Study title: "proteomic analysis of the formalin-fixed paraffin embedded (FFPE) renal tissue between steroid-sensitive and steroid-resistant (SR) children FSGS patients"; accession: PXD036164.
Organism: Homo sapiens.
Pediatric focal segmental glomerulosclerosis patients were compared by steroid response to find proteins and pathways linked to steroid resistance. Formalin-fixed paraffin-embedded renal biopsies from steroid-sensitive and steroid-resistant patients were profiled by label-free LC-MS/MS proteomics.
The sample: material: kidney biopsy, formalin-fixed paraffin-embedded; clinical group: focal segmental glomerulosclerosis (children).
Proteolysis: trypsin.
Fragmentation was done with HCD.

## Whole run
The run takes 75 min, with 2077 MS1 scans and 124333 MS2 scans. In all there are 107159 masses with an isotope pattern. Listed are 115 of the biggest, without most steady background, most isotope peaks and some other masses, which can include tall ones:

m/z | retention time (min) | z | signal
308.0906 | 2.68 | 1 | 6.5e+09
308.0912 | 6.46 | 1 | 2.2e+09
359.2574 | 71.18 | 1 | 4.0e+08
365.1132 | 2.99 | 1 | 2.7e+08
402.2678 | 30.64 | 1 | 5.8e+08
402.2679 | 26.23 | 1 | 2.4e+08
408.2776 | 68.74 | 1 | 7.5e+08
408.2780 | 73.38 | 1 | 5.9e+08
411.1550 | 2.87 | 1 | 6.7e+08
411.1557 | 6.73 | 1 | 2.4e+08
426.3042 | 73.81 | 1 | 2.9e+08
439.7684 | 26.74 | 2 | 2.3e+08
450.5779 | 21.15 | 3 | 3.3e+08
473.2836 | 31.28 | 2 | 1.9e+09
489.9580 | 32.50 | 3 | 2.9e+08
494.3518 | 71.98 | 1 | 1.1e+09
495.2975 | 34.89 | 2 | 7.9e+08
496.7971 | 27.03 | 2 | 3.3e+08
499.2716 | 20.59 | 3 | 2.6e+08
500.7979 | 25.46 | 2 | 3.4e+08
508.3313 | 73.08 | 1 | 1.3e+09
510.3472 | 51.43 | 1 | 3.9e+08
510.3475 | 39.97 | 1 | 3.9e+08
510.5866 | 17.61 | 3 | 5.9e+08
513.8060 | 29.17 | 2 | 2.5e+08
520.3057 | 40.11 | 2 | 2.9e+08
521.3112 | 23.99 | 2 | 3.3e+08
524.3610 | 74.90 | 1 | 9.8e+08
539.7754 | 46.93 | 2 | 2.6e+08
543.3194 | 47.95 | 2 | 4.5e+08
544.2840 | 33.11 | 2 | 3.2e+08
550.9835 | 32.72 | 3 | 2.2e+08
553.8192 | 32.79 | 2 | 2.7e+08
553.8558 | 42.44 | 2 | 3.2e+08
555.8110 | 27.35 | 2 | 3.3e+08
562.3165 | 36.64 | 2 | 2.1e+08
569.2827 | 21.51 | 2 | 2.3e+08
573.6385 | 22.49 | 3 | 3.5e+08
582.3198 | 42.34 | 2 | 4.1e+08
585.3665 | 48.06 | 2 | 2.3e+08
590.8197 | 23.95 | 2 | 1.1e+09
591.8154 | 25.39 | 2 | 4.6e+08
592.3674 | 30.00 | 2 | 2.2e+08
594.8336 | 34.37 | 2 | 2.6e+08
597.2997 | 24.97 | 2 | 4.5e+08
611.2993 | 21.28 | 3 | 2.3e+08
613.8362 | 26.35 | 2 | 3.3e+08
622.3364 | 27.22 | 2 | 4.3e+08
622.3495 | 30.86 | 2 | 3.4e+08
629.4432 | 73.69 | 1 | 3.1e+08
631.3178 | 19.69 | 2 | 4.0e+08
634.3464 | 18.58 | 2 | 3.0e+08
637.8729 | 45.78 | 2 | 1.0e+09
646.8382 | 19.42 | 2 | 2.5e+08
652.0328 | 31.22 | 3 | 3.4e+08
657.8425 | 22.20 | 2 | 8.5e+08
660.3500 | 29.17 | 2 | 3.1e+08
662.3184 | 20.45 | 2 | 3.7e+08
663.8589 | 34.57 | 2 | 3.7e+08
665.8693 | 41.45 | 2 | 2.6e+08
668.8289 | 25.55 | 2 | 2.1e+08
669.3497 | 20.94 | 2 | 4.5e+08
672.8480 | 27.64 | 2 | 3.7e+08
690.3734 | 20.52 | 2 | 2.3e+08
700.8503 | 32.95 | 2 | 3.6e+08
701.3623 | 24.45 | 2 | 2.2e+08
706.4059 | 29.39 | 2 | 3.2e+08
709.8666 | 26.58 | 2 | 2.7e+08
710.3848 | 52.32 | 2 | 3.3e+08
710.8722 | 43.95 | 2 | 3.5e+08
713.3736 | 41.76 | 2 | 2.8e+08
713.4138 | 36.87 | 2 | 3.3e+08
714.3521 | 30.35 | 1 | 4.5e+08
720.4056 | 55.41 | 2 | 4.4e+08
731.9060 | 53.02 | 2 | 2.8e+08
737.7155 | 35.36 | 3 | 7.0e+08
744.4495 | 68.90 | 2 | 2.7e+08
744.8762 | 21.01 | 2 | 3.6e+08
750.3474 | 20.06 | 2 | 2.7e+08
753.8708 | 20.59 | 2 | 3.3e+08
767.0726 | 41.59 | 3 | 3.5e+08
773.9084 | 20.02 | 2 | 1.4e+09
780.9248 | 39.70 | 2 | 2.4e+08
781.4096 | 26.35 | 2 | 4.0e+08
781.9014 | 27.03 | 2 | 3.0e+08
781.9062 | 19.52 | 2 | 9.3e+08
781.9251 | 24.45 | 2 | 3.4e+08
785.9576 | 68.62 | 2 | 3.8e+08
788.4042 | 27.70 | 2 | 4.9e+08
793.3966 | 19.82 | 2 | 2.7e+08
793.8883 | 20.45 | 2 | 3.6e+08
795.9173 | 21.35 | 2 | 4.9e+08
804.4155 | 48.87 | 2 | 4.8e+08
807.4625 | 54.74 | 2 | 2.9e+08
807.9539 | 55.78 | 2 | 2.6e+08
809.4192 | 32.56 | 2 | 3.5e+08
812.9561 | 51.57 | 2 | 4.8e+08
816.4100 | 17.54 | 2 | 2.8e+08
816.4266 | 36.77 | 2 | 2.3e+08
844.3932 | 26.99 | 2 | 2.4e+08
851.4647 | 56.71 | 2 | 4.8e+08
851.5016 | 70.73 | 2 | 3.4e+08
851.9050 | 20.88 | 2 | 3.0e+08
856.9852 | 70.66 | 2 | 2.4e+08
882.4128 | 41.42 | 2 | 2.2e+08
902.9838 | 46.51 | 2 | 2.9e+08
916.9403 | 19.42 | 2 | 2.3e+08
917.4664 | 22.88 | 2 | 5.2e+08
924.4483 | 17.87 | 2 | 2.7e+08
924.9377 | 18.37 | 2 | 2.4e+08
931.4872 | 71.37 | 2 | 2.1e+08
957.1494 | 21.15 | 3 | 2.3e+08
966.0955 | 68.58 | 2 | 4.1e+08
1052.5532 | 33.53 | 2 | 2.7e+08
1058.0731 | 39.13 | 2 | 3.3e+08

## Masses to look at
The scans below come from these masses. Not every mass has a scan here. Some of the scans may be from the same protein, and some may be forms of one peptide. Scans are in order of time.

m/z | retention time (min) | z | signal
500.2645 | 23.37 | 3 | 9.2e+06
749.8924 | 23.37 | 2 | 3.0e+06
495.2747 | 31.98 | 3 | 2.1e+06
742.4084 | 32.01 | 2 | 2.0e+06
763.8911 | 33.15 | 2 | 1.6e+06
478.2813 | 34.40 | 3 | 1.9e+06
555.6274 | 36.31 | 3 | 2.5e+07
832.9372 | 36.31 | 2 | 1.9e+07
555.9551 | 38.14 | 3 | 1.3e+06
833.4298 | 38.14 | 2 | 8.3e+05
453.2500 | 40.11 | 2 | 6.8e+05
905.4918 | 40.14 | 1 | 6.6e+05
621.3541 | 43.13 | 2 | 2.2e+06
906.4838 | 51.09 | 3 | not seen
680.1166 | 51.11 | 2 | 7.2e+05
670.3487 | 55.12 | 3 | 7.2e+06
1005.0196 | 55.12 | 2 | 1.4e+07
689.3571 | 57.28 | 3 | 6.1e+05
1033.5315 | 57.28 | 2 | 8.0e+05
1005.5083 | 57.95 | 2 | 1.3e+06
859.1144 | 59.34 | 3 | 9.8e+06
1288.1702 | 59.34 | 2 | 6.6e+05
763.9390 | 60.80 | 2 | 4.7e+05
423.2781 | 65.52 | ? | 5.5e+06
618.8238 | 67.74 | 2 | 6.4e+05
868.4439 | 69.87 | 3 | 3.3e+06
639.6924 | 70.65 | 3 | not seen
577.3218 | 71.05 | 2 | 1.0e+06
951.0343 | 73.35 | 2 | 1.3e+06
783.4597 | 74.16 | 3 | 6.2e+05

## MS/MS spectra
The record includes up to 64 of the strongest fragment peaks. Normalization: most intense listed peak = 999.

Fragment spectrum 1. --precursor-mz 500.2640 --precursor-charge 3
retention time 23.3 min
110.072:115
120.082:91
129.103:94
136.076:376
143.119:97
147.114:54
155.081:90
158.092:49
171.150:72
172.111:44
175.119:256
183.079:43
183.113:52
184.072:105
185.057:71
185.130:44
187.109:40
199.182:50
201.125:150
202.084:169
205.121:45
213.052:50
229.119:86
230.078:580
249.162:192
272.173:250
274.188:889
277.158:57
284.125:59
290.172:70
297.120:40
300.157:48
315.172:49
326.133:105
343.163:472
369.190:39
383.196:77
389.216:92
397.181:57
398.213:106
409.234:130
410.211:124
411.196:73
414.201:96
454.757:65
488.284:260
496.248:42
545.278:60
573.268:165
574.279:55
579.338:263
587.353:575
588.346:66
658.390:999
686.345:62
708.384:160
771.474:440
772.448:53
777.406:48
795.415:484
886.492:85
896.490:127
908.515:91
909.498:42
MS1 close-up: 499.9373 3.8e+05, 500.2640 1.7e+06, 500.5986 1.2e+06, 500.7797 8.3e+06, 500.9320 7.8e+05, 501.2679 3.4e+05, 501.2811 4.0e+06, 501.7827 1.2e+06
Peptide candidates:
1) QADLYISEGLHPR | 0.99
Source protein: T-complex protein 1 subunit zeta (CCT6A, P40227) (or a close relative)
Peak labels: 795.415 is y7; 136.076 is imm. Y; 579.338 is y5; 175.119 is y1; 272.173 is y2; 573.268 is b5-H2O; 708.384 is y6; 409.234 is y3; 410.211 is b4-H2O; 110.072 is imm. H; 398.213 is y7^2; 908.515 is y8; 411.196 is b4-NH3; 290.172 is y5^2; 454.757 is y8^2; 686.345 is b6-H2O; 158.092 is y1-NH3; 300.157 is internal ADL; 777.406 is y7-H2O; 205.121 is y3^2; 172.111 is a2; 183.079 is b2-NH3; 297.120 is b3-H2O
Apparently also in the isolation window: NDLAVVDVR/2 at m/z 500.78, with 230.078 is b2; 274.188 is y2; 343.163 is b3; 389.216 is y3; 414.201 is b4; 488.284 is y4; 587.353 is y5; 658.390 is y6; 771.474 is y7

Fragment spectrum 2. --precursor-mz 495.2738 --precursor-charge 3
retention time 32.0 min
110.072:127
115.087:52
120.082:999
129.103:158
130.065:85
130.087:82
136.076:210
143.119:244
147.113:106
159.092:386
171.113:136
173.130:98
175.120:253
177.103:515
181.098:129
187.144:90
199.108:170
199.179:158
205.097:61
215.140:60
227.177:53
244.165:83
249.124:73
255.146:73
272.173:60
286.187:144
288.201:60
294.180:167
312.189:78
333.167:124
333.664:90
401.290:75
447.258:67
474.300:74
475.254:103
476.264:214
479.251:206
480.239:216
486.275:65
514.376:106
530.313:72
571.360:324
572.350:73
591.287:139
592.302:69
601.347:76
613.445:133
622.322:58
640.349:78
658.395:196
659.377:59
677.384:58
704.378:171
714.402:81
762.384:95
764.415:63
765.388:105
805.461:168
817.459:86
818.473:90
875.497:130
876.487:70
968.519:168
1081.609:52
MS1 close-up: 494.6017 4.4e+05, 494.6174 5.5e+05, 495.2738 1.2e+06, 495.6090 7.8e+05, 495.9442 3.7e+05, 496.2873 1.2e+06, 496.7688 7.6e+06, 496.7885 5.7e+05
Peptide candidates:
1) GFPTIYFSPANK[Methyl]K | 0.85
Source protein: Protein disulfide-isomerase A3 (PDIA3, P30101)
Peak labels: 120.082 is imm. F; 177.103 is a2; 571.360 is y5; 476.264 is y12^3; 136.076 is imm. Y; 658.395 is y6; 968.519 is y8; 805.461 is y7; 129.103 is y1-H2O; 286.187 is y5^2; 147.113 is y1; 475.254 is internal PTIY; 130.087 is y1-NH3; 640.349 is y11^2; 474.300 is y4; 205.097 is b2; 622.322 is internal PTIYF; 1081.609 is y9

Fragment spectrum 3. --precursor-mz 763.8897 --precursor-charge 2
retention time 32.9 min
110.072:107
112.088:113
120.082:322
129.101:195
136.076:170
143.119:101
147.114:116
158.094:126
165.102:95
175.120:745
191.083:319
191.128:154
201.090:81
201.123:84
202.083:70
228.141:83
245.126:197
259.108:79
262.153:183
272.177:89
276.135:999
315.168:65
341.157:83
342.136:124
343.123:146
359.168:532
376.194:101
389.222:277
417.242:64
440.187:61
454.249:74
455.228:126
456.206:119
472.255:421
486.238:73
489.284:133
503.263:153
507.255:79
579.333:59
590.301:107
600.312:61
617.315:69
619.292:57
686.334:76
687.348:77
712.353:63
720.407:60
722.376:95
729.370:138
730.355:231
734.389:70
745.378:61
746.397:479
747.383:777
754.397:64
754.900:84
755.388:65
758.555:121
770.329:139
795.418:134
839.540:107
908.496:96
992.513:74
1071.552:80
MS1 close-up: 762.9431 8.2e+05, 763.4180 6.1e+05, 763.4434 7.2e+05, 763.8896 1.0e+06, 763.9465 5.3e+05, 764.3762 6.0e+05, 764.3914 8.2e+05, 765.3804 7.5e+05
Against scan 1, the neutral mass is about 27.99 Da heavier. Recurring here: scan 1's y1, y2, y5, y7 and y8.
Peptide candidates:
1) [Formyl]-QADLYISEGLHPR | 0.90
Source protein: T-complex protein 1 subunit zeta (CCT6A, P40227) (or a close relative)
Peak labels: 175.120 is y1; 136.076 is imm. Y; 343.123 is b3; 795.418 is y7; 158.094 is y1-NH3; 456.206 is b4; 112.088 is imm. R-NH3; 110.072 is imm. H; 908.496 is y8; 272.177 is y2; 1071.552 is y9; 579.333 is y5; 619.292 is b11-H2O^2

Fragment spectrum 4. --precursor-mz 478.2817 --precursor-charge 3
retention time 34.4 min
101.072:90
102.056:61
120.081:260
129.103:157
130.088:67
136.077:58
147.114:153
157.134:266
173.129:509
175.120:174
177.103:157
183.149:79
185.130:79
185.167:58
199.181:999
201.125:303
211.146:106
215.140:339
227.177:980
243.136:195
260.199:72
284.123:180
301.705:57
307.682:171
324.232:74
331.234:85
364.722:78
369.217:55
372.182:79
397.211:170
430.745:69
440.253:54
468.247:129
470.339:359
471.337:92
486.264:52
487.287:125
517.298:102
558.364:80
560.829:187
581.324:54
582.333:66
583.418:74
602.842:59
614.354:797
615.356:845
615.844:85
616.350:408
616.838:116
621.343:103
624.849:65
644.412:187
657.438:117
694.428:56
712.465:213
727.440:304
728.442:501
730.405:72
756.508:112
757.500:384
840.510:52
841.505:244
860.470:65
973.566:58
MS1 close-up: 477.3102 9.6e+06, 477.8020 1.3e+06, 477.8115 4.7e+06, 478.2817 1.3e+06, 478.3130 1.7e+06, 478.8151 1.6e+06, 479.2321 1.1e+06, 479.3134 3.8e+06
Peptide candidates:
1) ALQFLEEVK[Methyl]VSR | 0.45
Source protein: T-complex protein 1 subunit zeta (CCT6A, P40227), if the peptide is right
Peak labels: 616.350 is y10-NH3^2; 157.134 is a2; 120.081 is imm. F; 560.829 is y9^2; 175.120 is y1; 487.287 is y8^2; 621.343 is b11-NH3^2; 101.072 is imm. Q; 615.844 is y10-H2O^2; 185.130 is b2; 430.745 is y7^2; 860.470 is y7; 624.849 is y10^2; 102.056 is imm. E; 973.566 is y8; 301.705 is y5^2

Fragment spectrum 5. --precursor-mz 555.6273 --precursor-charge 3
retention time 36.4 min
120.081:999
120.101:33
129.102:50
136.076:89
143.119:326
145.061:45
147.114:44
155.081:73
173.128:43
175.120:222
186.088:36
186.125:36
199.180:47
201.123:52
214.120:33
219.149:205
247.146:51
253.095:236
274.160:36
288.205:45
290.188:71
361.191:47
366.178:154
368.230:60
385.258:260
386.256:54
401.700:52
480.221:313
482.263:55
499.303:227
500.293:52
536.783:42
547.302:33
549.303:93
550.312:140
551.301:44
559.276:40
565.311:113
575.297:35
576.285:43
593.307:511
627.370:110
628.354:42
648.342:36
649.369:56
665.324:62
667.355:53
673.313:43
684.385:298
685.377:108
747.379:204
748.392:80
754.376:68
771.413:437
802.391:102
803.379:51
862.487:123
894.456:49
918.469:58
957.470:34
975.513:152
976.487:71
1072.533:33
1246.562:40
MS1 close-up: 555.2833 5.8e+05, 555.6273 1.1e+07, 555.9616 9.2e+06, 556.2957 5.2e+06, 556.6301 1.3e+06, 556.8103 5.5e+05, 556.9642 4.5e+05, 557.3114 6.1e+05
Peptide candidates:
1) DHINLPGFSGQNPLR | 0.99
Source protein: Purine nucleoside phosphorylase (PNP, P00491)
Peak labels: 120.081 is imm. F; 593.307 is b5; 771.413 is y7; 480.221 is b4; 684.385 is y6; 385.258 is y3; 253.095 is b2; 499.303 is y4; 175.120 is y1; 747.379 is b7; 366.178 is b3; 975.513 is y9; 565.311 is a5; 627.370 is y5; 155.081 is internal PG; 754.376 is y7-NH3; 368.230 is y3-NH3; 918.469 is y8; 667.355 is y6-NH3; 894.456 is b8; 288.205 is y2; 145.061 is internal SG; 576.285 is b5-NH3; 536.783 is y10^2; 186.088 is internal GQ; 575.297 is b5-H2O

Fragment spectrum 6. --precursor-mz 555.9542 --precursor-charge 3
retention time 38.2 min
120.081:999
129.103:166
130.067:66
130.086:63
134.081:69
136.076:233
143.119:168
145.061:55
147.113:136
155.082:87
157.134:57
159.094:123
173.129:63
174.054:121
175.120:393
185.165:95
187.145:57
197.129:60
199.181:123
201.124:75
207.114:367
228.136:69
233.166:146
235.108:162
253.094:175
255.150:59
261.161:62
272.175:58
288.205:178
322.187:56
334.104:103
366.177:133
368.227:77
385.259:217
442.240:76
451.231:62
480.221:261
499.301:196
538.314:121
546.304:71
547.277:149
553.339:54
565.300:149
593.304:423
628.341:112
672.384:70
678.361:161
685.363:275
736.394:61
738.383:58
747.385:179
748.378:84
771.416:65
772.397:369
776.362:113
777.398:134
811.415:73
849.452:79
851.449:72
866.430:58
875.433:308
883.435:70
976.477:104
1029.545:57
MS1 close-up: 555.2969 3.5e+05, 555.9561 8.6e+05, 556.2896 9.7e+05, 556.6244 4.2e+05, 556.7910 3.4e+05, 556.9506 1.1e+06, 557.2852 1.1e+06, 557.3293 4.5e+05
Relative to scan 5, the neutral mass is about 0.98 Da heavier. Shared peaks include scan 5's b3, b4, b5, b7, y1, y2, y3 and y4. Shifted by that mass: scan 5's y5 to 628.341, y6 to 685.363, y7 to 772.397, y9 to 976.477.
Peptide candidates:
1) DHINLPGFSGQ[Deamidated]NPLR | 0.95
Source protein: Purine nucleoside phosphorylase (PNP, P00491)
Peak labels: 120.081 is imm. F; 593.304 is b5; 175.120 is y1; 772.397 is y7; 207.114 is internal FS-CO; 685.363 is y6; 480.221 is b4; 385.259 is y3; 499.301 is y4; 747.385 is b7; 288.205 is y2; 253.094 is b2; 235.108 is internal FS; 366.177 is b3; 628.341 is y5; 976.477 is y9; 155.082 is internal PG; 368.227 is y3-NH3; 228.136 is internal IN; 451.231 is y8-H2O^2; 145.061 is internal SG

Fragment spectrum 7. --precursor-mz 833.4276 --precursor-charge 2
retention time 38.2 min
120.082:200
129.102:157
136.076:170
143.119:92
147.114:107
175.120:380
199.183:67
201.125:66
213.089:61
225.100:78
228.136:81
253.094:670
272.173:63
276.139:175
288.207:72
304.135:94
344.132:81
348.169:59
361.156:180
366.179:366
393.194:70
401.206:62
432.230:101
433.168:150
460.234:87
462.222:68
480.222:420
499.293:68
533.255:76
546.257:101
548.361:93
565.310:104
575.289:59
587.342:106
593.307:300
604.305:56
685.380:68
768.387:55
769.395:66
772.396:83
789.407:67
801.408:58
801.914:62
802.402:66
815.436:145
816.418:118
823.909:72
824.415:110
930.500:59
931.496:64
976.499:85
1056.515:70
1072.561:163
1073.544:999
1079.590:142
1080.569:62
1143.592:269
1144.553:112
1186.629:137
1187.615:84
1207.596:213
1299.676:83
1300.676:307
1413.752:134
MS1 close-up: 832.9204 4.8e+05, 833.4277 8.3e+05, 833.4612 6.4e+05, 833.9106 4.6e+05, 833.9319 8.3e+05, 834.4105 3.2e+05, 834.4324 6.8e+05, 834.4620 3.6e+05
The same neutral mass as scan 6, at another charge and at about the same time. Shared peaks include scan 6's b2, b3, b4, b5, y1, y2, y7 and y9.
Peptide candidates:
1) DHINLPGFSGQ[Deamidated]NPLR | 0.90
Source protein: Purine nucleoside phosphorylase (PNP, P00491)
Peak labels: 1073.544 is y10; 253.094 is b2; 480.222 is b4; 175.120 is y1; 366.179 is b3; 1300.676 is y12; 593.307 is b5; 120.082 is imm. F; 1186.629 is y11; 1413.752 is y13; 824.415 is precursor-H2O^2; 565.310 is a5; 460.234 is y8^2; 976.499 is y9; 772.396 is y7; 228.136 is internal IN; 225.100 is a2; 288.207 is y2; 1056.515 is y10-NH3; 348.169 is b3-H2O; 575.289 is b5-H2O

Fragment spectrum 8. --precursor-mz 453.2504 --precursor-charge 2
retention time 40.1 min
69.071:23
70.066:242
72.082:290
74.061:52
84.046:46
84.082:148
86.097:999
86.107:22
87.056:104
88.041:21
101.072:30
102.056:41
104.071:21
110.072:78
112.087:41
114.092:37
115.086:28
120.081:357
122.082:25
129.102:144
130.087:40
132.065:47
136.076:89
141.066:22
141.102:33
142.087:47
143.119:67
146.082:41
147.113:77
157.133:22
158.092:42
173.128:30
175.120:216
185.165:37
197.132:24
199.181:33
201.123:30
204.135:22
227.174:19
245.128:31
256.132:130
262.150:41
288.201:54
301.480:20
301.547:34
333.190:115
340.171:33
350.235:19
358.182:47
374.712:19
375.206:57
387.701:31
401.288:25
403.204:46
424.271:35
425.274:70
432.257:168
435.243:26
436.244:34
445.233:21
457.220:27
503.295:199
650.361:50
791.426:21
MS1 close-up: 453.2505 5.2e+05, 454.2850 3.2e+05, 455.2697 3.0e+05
Peptide candidates:
1) [Formyl]-LNFAVASR | 0.90
Source protein: Protein disulfide-isomerase A3 (PDIA3, P30101)
Peak labels: 86.097 is imm. L/I; 120.081 is imm. F; 72.082 is imm. V; 175.120 is y1; 503.295 is y5; 432.257 is y4; 256.132 is b2; 333.190 is y3; 87.056 is imm. N; 375.206 is a3; 650.361 is y6; 142.087 is b1; 403.204 is b3; 158.092 is y1-NH3; 262.150 is y2; 112.087 is imm. R-NH3; 114.092 is a1; 245.128 is y2-NH3

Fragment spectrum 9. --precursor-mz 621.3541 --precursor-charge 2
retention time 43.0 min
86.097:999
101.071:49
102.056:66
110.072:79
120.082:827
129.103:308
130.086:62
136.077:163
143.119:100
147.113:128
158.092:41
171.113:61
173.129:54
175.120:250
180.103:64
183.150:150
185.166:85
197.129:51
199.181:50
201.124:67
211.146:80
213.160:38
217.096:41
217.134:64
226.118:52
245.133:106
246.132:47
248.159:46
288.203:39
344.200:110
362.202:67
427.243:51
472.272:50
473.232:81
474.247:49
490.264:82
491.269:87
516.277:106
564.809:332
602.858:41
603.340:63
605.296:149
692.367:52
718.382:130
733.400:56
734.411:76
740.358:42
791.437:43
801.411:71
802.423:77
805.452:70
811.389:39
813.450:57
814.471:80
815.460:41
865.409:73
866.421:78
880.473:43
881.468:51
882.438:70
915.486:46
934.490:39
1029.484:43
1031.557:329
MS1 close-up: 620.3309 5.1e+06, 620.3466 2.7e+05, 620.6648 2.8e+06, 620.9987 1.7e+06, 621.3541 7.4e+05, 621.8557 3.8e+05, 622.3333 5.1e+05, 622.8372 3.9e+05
Peptide candidates:
1) LPPELFEQLR | 0.99
Source protein: UNC5C-like protein (UNC5CL, Q8IV45)
Peak labels: 86.097 is imm. L/I; 120.082 is imm. F; 564.809 is y9^2; 1031.557 is y8; 175.120 is y1; 183.150 is a2; 516.277 is y8^2; 211.146 is b2; 805.452 is y6; 102.056 is imm. E; 692.367 is y5; 101.071 is imm. Q; 158.092 is y1-NH3; 934.490 is y7; 288.203 is y2

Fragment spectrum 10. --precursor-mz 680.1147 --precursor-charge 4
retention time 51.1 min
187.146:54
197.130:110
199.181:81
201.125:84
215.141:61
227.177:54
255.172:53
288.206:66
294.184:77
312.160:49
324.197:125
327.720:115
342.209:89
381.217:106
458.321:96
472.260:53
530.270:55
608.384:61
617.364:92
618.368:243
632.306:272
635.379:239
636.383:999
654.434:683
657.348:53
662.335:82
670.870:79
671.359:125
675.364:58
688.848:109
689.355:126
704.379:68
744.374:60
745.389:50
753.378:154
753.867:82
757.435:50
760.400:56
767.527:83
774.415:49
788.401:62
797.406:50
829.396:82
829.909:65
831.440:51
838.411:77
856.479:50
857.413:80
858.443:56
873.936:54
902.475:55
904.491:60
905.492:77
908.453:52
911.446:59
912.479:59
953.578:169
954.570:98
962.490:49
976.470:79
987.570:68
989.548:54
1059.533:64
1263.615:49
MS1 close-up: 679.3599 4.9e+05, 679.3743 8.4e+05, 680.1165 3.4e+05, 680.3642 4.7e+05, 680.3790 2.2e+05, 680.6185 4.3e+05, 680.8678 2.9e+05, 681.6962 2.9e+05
Peptide candidates:
1) K[Methyl]TFSHELSDFGLESTAGEIPVVAIR | 0.30
2) KTFSHE[Methyl]LSDFGLESTAGEIPVVAIR | 0.10
Source protein: Protein disulfide-isomerase A3 (PDIA3, P30101), if the peptide is right
Peak labels (best match): 654.434 is y6; 632.306 is b11^2; 953.578 is y9; 753.378 is b13^2; 689.355 is b12^2 13C; 327.720 is y6^2; 688.848 is b12^2; 458.321 is y4; 342.209 is y3-NH3; 767.527 is y7; 838.411 is b15-H2O^2; 288.206 is y2; 1059.533 is b9; 744.374 is b6; 911.446 is b17^2; 530.270 is b9^2; 873.936 is b16-H2O^2; 1263.615 is b11

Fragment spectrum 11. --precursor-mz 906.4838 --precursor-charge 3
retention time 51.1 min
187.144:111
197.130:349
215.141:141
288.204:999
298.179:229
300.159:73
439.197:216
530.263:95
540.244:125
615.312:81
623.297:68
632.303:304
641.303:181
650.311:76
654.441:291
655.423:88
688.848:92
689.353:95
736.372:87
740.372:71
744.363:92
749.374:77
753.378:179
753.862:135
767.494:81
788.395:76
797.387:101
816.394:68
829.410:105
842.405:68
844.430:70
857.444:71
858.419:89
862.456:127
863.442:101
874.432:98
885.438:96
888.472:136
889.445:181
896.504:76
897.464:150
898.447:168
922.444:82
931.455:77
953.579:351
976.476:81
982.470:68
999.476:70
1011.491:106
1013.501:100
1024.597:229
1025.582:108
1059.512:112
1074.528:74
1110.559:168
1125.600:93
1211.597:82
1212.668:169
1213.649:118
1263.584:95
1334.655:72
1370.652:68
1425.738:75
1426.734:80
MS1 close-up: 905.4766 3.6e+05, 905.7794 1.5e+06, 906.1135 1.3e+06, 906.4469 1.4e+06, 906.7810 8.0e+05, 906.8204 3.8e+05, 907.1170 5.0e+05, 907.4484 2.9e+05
Peptide candidates:
1) K[Methyl]TFSHELSDFGLESTAGEIPVVAIR | 0.30
2) KTFSHE[Methyl]LSDFGLESTAGEIPVVAIR | 0.10
Source protein: Protein disulfide-isomerase A3 (PDIA3, P30101), if the peptide is right
Peak labels (best match): 288.204 is y2; 953.579 is y9; 632.303 is b11^2; 654.441 is y6; 1024.597 is y10; 753.378 is b13^2; 1059.512 is b9; 1263.584 is b11; 530.263 is b9^2; 689.353 is b12^2 13C; 744.363 is b6; 688.848 is b12^2; 857.444 is b7; 623.297 is b11-H2O^2

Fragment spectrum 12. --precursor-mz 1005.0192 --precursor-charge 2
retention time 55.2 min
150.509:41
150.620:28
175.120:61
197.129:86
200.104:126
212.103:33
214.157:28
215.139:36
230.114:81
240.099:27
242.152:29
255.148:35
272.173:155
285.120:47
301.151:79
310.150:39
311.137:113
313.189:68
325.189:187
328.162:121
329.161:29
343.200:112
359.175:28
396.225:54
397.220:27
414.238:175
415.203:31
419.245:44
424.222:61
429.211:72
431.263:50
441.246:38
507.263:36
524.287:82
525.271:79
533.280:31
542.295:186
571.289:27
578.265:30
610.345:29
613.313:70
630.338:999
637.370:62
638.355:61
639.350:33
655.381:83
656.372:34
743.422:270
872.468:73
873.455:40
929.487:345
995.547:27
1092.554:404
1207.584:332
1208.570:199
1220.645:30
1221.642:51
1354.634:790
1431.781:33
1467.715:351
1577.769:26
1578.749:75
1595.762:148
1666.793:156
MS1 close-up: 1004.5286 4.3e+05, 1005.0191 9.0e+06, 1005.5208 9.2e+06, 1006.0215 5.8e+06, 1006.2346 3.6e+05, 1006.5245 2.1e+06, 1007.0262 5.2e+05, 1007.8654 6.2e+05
Peptide candidates:
1) LTQAQIFDYGEIPNFPR | 0.99
Source protein: Purine nucleoside phosphorylase (PNP, P00491)
Peak labels: 630.338 is y5; 1354.634 is y11; 1092.554 is y9; 1467.715 is y12; 929.487 is y8; 1207.584 is y10; 743.422 is y6; 325.189 is b3-H2O; 542.295 is b5; 414.238 is b4; 1666.793 is y14; 272.173 is y2; 1595.762 is y13; 200.104 is internal QA; 328.162 is internal QAQ; 343.200 is b3; 197.129 is b2-H2O; 655.381 is b6; 524.287 is b5-H2O; 230.114 is internal TQ; 301.151 is internal TQA; 525.271 is b5-NH3; 1578.749 is y13-NH3; 872.468 is y7; 429.211 is internal TQAQ; 613.313 is y5-NH3; 313.189 is internal AQI; 637.370 is b6-H2O; 638.355 is b6-NH3; 175.120 is y1; 396.225 is b4-H2O; 419.245 is y3; 441.246 is internal QAQI; 215.139 is b2; 255.148 is y2-NH3; 212.103 is internal PN; 533.280 is y4; 242.152 is internal QI; 359.175 is internal PNF; 214.157 is internal QI-CO; 1577.769 is y13-H2O

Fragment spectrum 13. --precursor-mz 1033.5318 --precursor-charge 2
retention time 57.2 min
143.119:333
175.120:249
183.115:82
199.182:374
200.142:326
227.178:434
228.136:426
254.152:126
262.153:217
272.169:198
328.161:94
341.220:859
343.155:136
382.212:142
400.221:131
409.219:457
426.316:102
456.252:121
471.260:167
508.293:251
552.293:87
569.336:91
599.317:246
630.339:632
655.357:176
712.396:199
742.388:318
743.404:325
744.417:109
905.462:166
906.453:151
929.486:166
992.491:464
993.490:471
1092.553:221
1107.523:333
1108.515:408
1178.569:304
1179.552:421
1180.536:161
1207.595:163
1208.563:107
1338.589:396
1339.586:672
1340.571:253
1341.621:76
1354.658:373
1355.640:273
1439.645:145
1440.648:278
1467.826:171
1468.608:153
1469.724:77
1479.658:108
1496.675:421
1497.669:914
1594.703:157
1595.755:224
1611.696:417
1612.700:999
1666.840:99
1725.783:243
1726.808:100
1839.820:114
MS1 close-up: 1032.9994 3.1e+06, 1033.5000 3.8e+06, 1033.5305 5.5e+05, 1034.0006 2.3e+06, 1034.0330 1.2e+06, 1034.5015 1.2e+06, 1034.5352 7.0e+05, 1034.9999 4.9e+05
Compared with scan 12, this peptide measures about 57.03 Da heavier. Shared peaks include scan 12's y1, y2, y5, y8, y9, y10 and y11. Shifted by that mass: that scan's b3 to 400.221, b4 to 471.260, b5 to 599.317, b6 to 712.396.
Peptide candidates:
1) [Carbamidomethyl]-LTQAQIFDYGEIPNFPR | 0.70
Source protein: Purine nucleoside phosphorylase (PNP, P00491), if the peptide is right
Peak labels: 630.339 is y5; 1354.658 is y11; 143.119 is a1; 175.120 is y1; 599.317 is b5; 1092.553 is y9; 712.396 is b6; 272.169 is y2; 471.260 is b4; 929.486 is y8; 1207.595 is y10; 382.212 is b3-H2O; 400.221 is b3; 254.152 is b2-H2O; 1666.840 is y14; 328.161 is internal QAQ

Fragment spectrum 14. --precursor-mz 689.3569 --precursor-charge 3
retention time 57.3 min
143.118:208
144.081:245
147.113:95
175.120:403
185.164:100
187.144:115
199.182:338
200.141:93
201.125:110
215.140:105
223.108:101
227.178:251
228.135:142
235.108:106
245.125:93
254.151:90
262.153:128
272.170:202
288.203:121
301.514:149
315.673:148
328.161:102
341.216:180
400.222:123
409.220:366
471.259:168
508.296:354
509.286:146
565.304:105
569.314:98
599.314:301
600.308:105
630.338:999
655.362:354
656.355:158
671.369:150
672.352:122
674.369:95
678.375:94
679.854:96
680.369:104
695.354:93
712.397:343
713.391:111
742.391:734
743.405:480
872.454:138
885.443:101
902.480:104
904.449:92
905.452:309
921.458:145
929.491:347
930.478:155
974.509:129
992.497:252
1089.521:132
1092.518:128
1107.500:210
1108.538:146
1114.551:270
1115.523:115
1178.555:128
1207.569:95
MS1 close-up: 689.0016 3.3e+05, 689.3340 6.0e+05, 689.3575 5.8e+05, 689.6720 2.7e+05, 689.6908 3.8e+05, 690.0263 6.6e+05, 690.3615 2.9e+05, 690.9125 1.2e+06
Against scan 12, this peptide measures about 57.03 Da heavier. Recurring here: scan 12's y1, y2, y5, y6, y7, y8 and y10. Shifted by that mass: scan 12's b3 to 400.222, b4 to 471.259, b5 to 599.314, b6 to 712.397.
Peptide candidates:
1) [Carbamidomethyl]-LTQAQIFDYGEIPNFPR | 0.70
Source protein: Purine nucleoside phosphorylase (PNP, P00491), if the peptide is right
Peak labels: 630.338 is y5; 743.405 is y6; 175.120 is y1; 929.491 is y8; 712.397 is b6; 599.314 is b5; 143.118 is a1; 272.170 is y2; 471.259 is b4; 315.673 is y5^2; 872.454 is y7; 974.509 is b8; 400.222 is b3; 328.161 is internal QAQ; 1207.569 is y10; 254.151 is b2-H2O

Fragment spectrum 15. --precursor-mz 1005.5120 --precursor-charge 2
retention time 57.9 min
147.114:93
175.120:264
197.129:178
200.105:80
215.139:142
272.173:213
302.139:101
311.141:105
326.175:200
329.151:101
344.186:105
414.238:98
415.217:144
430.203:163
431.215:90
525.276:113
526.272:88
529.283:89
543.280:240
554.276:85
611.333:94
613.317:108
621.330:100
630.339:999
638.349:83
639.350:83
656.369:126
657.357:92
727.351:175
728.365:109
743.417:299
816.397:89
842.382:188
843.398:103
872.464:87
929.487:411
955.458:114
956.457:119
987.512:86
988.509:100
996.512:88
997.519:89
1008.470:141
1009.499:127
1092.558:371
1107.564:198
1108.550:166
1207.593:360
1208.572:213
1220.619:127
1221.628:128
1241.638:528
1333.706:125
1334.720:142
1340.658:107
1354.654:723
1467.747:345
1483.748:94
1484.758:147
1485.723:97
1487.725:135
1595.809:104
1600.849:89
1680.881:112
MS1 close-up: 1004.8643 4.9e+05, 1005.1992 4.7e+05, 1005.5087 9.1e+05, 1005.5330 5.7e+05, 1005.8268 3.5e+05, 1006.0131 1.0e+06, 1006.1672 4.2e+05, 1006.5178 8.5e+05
Relative to scan 12, the neutral mass is about 0.99 Da heavier. Shared peaks include that scan's y5, y6, y7, y8, y9, y10, y11 and y12. Shifted by that mass: that scan's b3 to 344.186, b4 to 415.217, b5 to 543.280, b6 to 656.369.
Peptide candidates:
1) LTQ[Deamidated]AQIFDYGEIPNFPR | 0.99
Source protein: Purine nucleoside phosphorylase (PNP, P00491)
Peak labels: 630.339 is y5; 1354.654 is y11; 929.487 is y8; 1092.558 is y9; 1207.593 is y10; 1467.747 is y12; 743.417 is y6; 175.120 is y1; 543.280 is b5; 272.173 is y2; 326.175 is b3-H2O; 197.129 is b2-H2O; 415.217 is b4; 215.139 is b2; 656.369 is b6; 525.276 is b5-H2O; 613.317 is y5-NH3; 344.186 is b3; 1595.809 is y13; 302.139 is internal TQ[Deamidated]A; 996.512 is precursor-H2O^2; 872.464 is y7; 639.350 is b6-NH3; 638.349 is b6-H2O; 200.105 is internal AQ

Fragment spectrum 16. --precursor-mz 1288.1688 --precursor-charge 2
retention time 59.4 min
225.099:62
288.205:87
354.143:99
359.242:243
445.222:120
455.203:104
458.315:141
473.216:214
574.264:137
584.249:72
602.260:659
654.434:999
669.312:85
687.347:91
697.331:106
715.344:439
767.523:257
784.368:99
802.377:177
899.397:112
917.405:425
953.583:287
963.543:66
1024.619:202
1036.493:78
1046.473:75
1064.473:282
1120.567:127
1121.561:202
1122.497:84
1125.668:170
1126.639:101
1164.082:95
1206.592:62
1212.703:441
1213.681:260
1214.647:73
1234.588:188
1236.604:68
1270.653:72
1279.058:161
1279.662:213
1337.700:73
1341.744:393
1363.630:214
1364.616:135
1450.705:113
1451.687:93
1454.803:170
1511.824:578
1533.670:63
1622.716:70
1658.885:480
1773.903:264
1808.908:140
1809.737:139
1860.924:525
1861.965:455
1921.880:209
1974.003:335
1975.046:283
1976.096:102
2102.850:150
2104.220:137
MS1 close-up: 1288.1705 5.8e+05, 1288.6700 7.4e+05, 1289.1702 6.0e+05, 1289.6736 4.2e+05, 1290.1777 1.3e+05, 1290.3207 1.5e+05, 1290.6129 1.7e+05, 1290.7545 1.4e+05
Peptide candidates:
1) TFSHELSDFGLESTAGEIPVVAIR | 0.99
Source protein: Protein disulfide-isomerase A3 (PDIA3, P30101)
Peak labels: 654.434 is y6; 602.260 is b5; 1212.703 is y12; 715.344 is b6; 917.405 is b8; 1341.744 is y13; 953.583 is y9; 1064.473 is b9; 767.523 is y7; 359.242 is y3; 473.216 is b4; 1363.630 is b12; 1279.662 is precursor-NH3^2; 1921.880 is b18; 1024.619 is y10; 1234.588 is b11; 802.377 is b7; 1125.668 is y11; 458.315 is y4; 574.264 is a5; 445.222 is a4; 899.397 is b8-H2O; 697.331 is b6-H2O; 455.203 is b4-H2O; 354.143 is internal SHE; 784.368 is b7-H2O; 687.347 is a6; 288.205 is y2; 1046.473 is b9-H2O; 584.249 is b5-H2O; 225.099 is internal SH; 1206.592 is a11

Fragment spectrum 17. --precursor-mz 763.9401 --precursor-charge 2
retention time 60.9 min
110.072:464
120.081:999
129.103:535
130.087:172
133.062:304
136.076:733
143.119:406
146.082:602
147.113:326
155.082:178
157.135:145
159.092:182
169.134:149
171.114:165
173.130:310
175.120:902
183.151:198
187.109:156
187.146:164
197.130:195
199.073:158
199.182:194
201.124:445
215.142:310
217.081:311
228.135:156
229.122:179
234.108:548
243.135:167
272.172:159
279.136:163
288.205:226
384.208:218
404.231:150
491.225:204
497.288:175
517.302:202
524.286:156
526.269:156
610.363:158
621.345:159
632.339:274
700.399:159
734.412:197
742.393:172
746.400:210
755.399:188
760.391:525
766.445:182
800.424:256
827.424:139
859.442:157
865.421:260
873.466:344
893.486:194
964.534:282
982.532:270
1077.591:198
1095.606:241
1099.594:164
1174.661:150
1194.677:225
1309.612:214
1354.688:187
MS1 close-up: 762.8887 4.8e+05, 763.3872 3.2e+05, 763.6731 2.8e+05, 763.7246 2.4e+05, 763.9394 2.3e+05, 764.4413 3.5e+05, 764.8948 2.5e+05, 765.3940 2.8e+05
Peptide candidates:
1) VFHLLGVDTLVVTN | 0.99
Source protein: Purine nucleoside phosphorylase (PNP, P00491)
Peak labels: 120.081 is imm. F; 234.108 is y2; 110.072 is imm. H; 217.081 is y2-NH3; 133.062 is y1; 964.534 is b9-H2O; 632.339 is y12-NH3^2; 982.532 is b9; 1095.606 is b10; 1194.677 is b11; 384.208 is b3; 1077.591 is b10-H2O; 497.288 is b4; 610.363 is b5

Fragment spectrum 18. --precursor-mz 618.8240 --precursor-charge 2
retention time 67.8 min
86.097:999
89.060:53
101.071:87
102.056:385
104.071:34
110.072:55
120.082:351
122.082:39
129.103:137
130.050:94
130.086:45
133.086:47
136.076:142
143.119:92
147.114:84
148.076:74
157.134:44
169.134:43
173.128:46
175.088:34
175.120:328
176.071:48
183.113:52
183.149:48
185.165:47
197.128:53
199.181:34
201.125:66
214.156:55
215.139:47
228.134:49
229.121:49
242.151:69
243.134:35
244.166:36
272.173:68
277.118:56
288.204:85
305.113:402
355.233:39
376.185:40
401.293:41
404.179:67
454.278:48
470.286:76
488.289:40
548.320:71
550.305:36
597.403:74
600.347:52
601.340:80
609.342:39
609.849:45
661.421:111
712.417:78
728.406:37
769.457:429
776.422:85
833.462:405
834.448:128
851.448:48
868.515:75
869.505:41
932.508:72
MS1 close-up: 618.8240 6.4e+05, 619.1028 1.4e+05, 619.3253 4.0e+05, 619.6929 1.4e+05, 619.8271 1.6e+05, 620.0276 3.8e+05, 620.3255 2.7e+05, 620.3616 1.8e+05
Peptide candidates:
1) [Formyl]-FEVGDIM[Oxidation]LIR | 0.85
Source protein: Purine nucleoside phosphorylase (PNP, P00491)
Peak labels: 86.097 is imm. L/I; 769.457 is y7-CH4SO; 833.462 is y7; 305.113 is b2; 102.056 is imm. E; 120.082 is imm. F; 175.120 is y1; 776.422 is y6; 288.204 is y2; 148.076 is a1; 932.508 is y8; 548.320 is y4; 404.179 is b3; 277.118 is a2; 176.071 is b1; 401.293 is y3; 376.185 is a3

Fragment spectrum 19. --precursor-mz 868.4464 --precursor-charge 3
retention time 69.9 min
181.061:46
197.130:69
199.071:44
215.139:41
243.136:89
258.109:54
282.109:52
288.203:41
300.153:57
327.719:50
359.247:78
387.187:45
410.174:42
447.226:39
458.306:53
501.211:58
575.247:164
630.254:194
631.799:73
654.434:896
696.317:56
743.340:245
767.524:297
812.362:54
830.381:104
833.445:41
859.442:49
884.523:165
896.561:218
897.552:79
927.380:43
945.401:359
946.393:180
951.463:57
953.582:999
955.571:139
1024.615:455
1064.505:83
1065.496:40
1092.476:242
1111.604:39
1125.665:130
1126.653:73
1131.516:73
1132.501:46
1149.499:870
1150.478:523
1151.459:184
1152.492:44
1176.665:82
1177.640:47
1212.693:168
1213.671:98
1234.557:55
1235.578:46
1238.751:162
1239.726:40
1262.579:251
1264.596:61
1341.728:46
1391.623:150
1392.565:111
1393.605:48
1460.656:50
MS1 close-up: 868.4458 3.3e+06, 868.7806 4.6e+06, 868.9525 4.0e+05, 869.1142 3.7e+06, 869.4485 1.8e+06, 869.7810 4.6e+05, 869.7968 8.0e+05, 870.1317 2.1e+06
Against scan 16, this peptide measures about 27.99 Da heavier. Shared peaks include scan 16's y4, y6, y7, y9, y10, y11, y12 and y13. Moved by the same mass: scan 16's b4 to 501.211, b5 to 630.254, b6 to 743.340, b7 to 830.381, b8 to 945.401.
Peptide candidates:
1) [Formyl]-TFSHELSDFGLESTAGEIPVVAIR | 0.75
2) TFS[Formyl]HELSDFGLESTAGEIPVVAIR | 0.10
3) T[Formyl]FSHELSDFGLESTAGEIPVVAIR | 0.05
Source protein: Protein disulfide-isomerase A3 (PDIA3, P30101)
Peak labels (best match): 953.582 is y9; 654.434 is y6; 1149.499 is b10; 1024.615 is y10; 945.401 is b8; 767.524 is y7; 1262.579 is b11; 743.340 is b6; 1092.476 is b9; 896.561 is y8; 630.254 is b5; 1212.693 is y12; 575.247 is b10^2; 1391.623 is b12; 1125.665 is y11; 830.381 is b7; 243.136 is internal EL; 1064.505 is b20-H2O^2; 631.799 is b11^2; 197.130 is internal PV; 501.211 is b4; 696.317 is b12^2; 258.109 is internal AGE; 812.362 is b7-H2O; 458.306 is y4; 327.719 is y6^2; 1460.656 is b13-H2O; 1341.728 is y13; 387.187 is internal GLES; 927.380 is b8-H2O; 215.139 is internal EL-CO; 288.203 is y2; 447.226 is internal FGLE

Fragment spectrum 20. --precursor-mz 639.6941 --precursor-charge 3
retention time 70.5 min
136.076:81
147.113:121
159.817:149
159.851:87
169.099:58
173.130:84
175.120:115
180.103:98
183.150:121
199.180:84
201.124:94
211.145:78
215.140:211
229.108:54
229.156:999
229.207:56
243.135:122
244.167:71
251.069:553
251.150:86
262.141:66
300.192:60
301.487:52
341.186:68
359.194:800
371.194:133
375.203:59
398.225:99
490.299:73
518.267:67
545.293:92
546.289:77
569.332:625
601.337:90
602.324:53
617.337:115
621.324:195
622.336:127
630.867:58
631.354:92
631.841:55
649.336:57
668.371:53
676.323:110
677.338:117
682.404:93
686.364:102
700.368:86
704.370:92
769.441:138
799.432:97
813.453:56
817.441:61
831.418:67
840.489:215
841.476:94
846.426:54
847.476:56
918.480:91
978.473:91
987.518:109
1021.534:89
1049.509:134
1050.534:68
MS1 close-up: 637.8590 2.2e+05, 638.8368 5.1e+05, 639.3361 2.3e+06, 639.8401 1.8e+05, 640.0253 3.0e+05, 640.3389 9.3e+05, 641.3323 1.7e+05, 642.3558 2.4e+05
Peptide candidates:
1) LEQFVSILM[Oxidation]ASIPLPDK | 0.99
Source protein: Purine nucleoside phosphorylase (PNP, P00491)
Peak labels: 359.194 is y3; 569.332 is y5; 840.489 is y8; 215.140 is a2; 769.441 is y7; 371.194 is b3; 243.135 is b2; 147.113 is y1; 617.337 is b5; 987.518 is y9; 686.364 is b6-H2O; 180.103 is y3^2; 799.432 is b7-H2O; 682.404 is y6; 704.370 is b6; 341.186 is y3-H2O; 518.267 is b4; 262.141 is y2; 817.441 is b7; 300.192 is internal VSI; 375.203 is internal QFV

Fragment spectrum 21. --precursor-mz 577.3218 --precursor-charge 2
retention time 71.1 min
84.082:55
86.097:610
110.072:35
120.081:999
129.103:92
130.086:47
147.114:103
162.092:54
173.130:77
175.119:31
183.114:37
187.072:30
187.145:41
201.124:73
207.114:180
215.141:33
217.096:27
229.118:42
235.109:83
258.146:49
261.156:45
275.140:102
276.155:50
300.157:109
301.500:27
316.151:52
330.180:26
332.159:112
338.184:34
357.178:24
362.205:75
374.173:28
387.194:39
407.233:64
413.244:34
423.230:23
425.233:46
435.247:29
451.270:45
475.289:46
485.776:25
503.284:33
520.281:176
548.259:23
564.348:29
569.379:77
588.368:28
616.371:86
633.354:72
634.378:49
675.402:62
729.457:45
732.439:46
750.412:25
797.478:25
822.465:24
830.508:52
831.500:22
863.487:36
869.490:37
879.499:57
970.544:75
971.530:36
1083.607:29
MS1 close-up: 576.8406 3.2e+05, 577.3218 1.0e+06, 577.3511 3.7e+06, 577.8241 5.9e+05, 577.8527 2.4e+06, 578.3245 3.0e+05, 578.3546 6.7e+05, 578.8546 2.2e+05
Peptide candidates:
1) [Formyl]-VFGFSLITNK | 0.90
Source protein: Purine nucleoside phosphorylase (PNP, P00491)
Peak labels: 120.081 is imm. F; 86.097 is imm. L/I; 207.114 is internal FS-CO; 332.159 is b3; 147.114 is y1; 275.140 is b2; 129.103 is y1-H2O; 235.109 is internal FS; 173.130 is internal SL-CO; 362.205 is y3; 201.124 is internal SL; 675.402 is y6; 879.499 is y8; 84.082 is imm. K-NH3; 130.086 is y1-NH3; 475.289 is y4; 261.156 is y2; 187.145 is internal IT-CO; 183.114 is internal SL-H2O; 215.141 is internal IT; 588.368 is y5; 217.096 is internal FS-H2O; 822.465 is y7; 548.259 is b5-H2O

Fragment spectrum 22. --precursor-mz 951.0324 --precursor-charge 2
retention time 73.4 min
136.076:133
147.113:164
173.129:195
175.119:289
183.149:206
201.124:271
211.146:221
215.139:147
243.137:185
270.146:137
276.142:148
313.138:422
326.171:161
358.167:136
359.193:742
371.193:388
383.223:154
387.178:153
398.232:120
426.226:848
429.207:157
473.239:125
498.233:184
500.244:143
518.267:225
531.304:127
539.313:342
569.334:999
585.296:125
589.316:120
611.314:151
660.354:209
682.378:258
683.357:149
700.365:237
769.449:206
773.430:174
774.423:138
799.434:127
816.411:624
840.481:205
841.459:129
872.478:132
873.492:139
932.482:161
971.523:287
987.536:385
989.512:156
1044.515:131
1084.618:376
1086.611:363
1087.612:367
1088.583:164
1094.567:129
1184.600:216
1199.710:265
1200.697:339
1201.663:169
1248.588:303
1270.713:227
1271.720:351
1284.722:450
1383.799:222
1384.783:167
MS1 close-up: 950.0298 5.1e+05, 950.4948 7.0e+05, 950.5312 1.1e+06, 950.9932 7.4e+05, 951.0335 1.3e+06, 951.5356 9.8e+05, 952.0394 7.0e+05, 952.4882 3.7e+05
Relative to scan 20, the neutral mass is about 16.01 Da lighter. Recurring here: that scan's b2, b3, b4, y1, y3, y5, y7 and y8. Shifted by that mass: that scan's y9 to 971.523.
Peptide candidates:
1) LEQFVSILMASIPLPDK | 0.99
Source protein: Purine nucleoside phosphorylase (PNP, P00491)
Peak labels: 569.334 is y5; 359.193 is y3; 1284.722 is y12; 371.193 is b3; 1084.618 is y10; 971.523 is y9; 518.267 is b4; 1383.799 is y13; 769.449 is y7; 840.481 is y8; 243.137 is b2; 147.113 is y1; 326.171 is internal LPD; 215.139 is a2; 500.244 is b4-H2O; 799.434 is b7-H2O

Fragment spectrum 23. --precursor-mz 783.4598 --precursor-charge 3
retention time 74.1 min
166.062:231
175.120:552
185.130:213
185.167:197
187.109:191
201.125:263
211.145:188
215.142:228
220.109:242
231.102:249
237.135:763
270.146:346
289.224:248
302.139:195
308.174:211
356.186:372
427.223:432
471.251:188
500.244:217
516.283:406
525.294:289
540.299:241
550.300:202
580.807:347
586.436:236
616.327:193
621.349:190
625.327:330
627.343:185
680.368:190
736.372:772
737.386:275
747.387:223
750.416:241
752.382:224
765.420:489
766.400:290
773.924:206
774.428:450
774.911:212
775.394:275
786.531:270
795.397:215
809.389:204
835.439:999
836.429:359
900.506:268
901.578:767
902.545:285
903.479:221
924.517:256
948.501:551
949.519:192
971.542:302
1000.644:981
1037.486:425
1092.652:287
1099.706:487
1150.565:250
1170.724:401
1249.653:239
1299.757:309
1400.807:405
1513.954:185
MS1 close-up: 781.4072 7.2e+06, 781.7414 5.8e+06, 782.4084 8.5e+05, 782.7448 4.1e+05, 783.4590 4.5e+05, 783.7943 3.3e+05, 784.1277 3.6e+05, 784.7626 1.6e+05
Peptide candidates:
1) VHAELADVLTEAVVDSILAIK[Methyl]K | 0.80
2) VHAELADVLTEAVVDSILAIKK[Methyl] | 0.10
Source protein: T-complex protein 1 subunit zeta (CCT6A, P40227)
Peak labels (best match): 835.439 is b8; 1000.644 is y9; 736.372 is b7; 901.578 is y8; 237.135 is b2; 948.501 is b9; 1099.706 is y10; 516.283 is b10-H2O^2; 1170.724 is y11; 580.807 is b11-H2O^2; 625.327 is b12^2; 525.294 is b10^2; 786.531 is y7; 201.125 is internal SI; 289.224 is y2; 1249.653 is b12; 586.436 is y5; 215.142 is internal LT; 185.130 is internal LA; 308.174 is b3; 550.300 is b5; 616.327 is b12-H2O^2

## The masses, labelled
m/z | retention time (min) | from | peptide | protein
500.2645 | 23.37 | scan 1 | QADLYISEGLHPR | CCT6A (or a close relative)
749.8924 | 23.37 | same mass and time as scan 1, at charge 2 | QADLYISEGLHPR | CCT6A (or a close relative)
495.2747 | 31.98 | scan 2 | GFPTIYFSPANK[Methyl]K | PDIA3
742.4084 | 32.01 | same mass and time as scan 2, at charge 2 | GFPTIYFSPANK[Methyl]K | PDIA3
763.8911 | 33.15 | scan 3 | [Formyl]-QADLYISEGLHPR | CCT6A (or a close relative)
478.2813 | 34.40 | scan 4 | ALQFLEEVK[Methyl]VSR (only a guess) | CCT6A, if the peptide is right
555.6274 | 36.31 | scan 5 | DHINLPGFSGQNPLR | PNP
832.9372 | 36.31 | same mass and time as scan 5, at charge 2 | DHINLPGFSGQNPLR | PNP
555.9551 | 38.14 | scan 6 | DHINLPGFSGQ[Deamidated]NPLR | PNP
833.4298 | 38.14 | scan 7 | DHINLPGFSGQ[Deamidated]NPLR | PNP
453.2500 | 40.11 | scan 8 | [Formyl]-LNFAVASR | PDIA3
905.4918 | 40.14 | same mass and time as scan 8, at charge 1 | [Formyl]-LNFAVASR | PDIA3
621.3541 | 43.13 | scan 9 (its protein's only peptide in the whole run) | LPPELFEQLR | UNC5CL (rests on one peptide)
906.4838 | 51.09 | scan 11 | K[Methyl]TFSHELSDFGLESTAGEIPVVAIR (only a guess) | PDIA3, if the peptide is right
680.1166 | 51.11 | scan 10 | K[Methyl]TFSHELSDFGLESTAGEIPVVAIR (only a guess) | PDIA3, if the peptide is right
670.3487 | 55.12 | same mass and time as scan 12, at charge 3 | LTQAQIFDYGEIPNFPR | PNP
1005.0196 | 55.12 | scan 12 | LTQAQIFDYGEIPNFPR | PNP
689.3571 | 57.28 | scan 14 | [Carbamidomethyl]-LTQAQIFDYGEIPNFPR (uncertain) | PNP, if the peptide is right
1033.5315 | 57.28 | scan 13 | [Carbamidomethyl]-LTQAQIFDYGEIPNFPR (uncertain) | PNP, if the peptide is right
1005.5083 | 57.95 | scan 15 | LTQ[Deamidated]AQIFDYGEIPNFPR | PNP
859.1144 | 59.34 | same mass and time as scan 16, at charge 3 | TFSHELSDFGLESTAGEIPVVAIR | PDIA3
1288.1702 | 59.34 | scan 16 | TFSHELSDFGLESTAGEIPVVAIR | PDIA3
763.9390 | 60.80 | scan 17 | VFHLLGVDTLVVTN | PNP
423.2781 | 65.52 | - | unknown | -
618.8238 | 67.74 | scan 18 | [Formyl]-FEVGDIM[Oxidation]LIR | PNP
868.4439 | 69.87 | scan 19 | [Formyl]-TFSHELSDFGLESTAGEIPVVAIR (site uncertain) | PDIA3
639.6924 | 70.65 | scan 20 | LEQFVSILM[Oxidation]ASIPLPDK | PNP
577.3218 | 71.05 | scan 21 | [Formyl]-VFGFSLITNK | PNP
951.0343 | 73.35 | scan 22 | LEQFVSILMASIPLPDK | PNP
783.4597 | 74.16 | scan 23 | VHAELADVLTEAVVDSILAIK[Methyl]K (site uncertain) | CCT6A

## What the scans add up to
- Scans 1, 3 and 23: 2 peptides of T-complex protein 1 subunit zeta (CCT6A, P40227). These scans cover residues 105-117 and 160-181 of its 531 residues. 1 of the peptides could also come from a close relative. Scan 4 may belong here too.
- Scans 2, 8, 16 and 19: 3 peptides of Protein disulfide-isomerase A3 (PDIA3, P30101). These scans cover residues 297-304, 306-329 and 449-461 of its 505 residues. Scans 10 and 11 may belong here too.
- Scans 5, 6, 7, 12, 15, 17, 18, 20, 21 and 22: 6 peptides of Purine nucleoside phosphorylase (PNP, P00491). These scans cover residues 42-58, 102-115, 124-148, 235-244 and 271-287 of its 289 residues. Scans 13 and 14 may belong here too.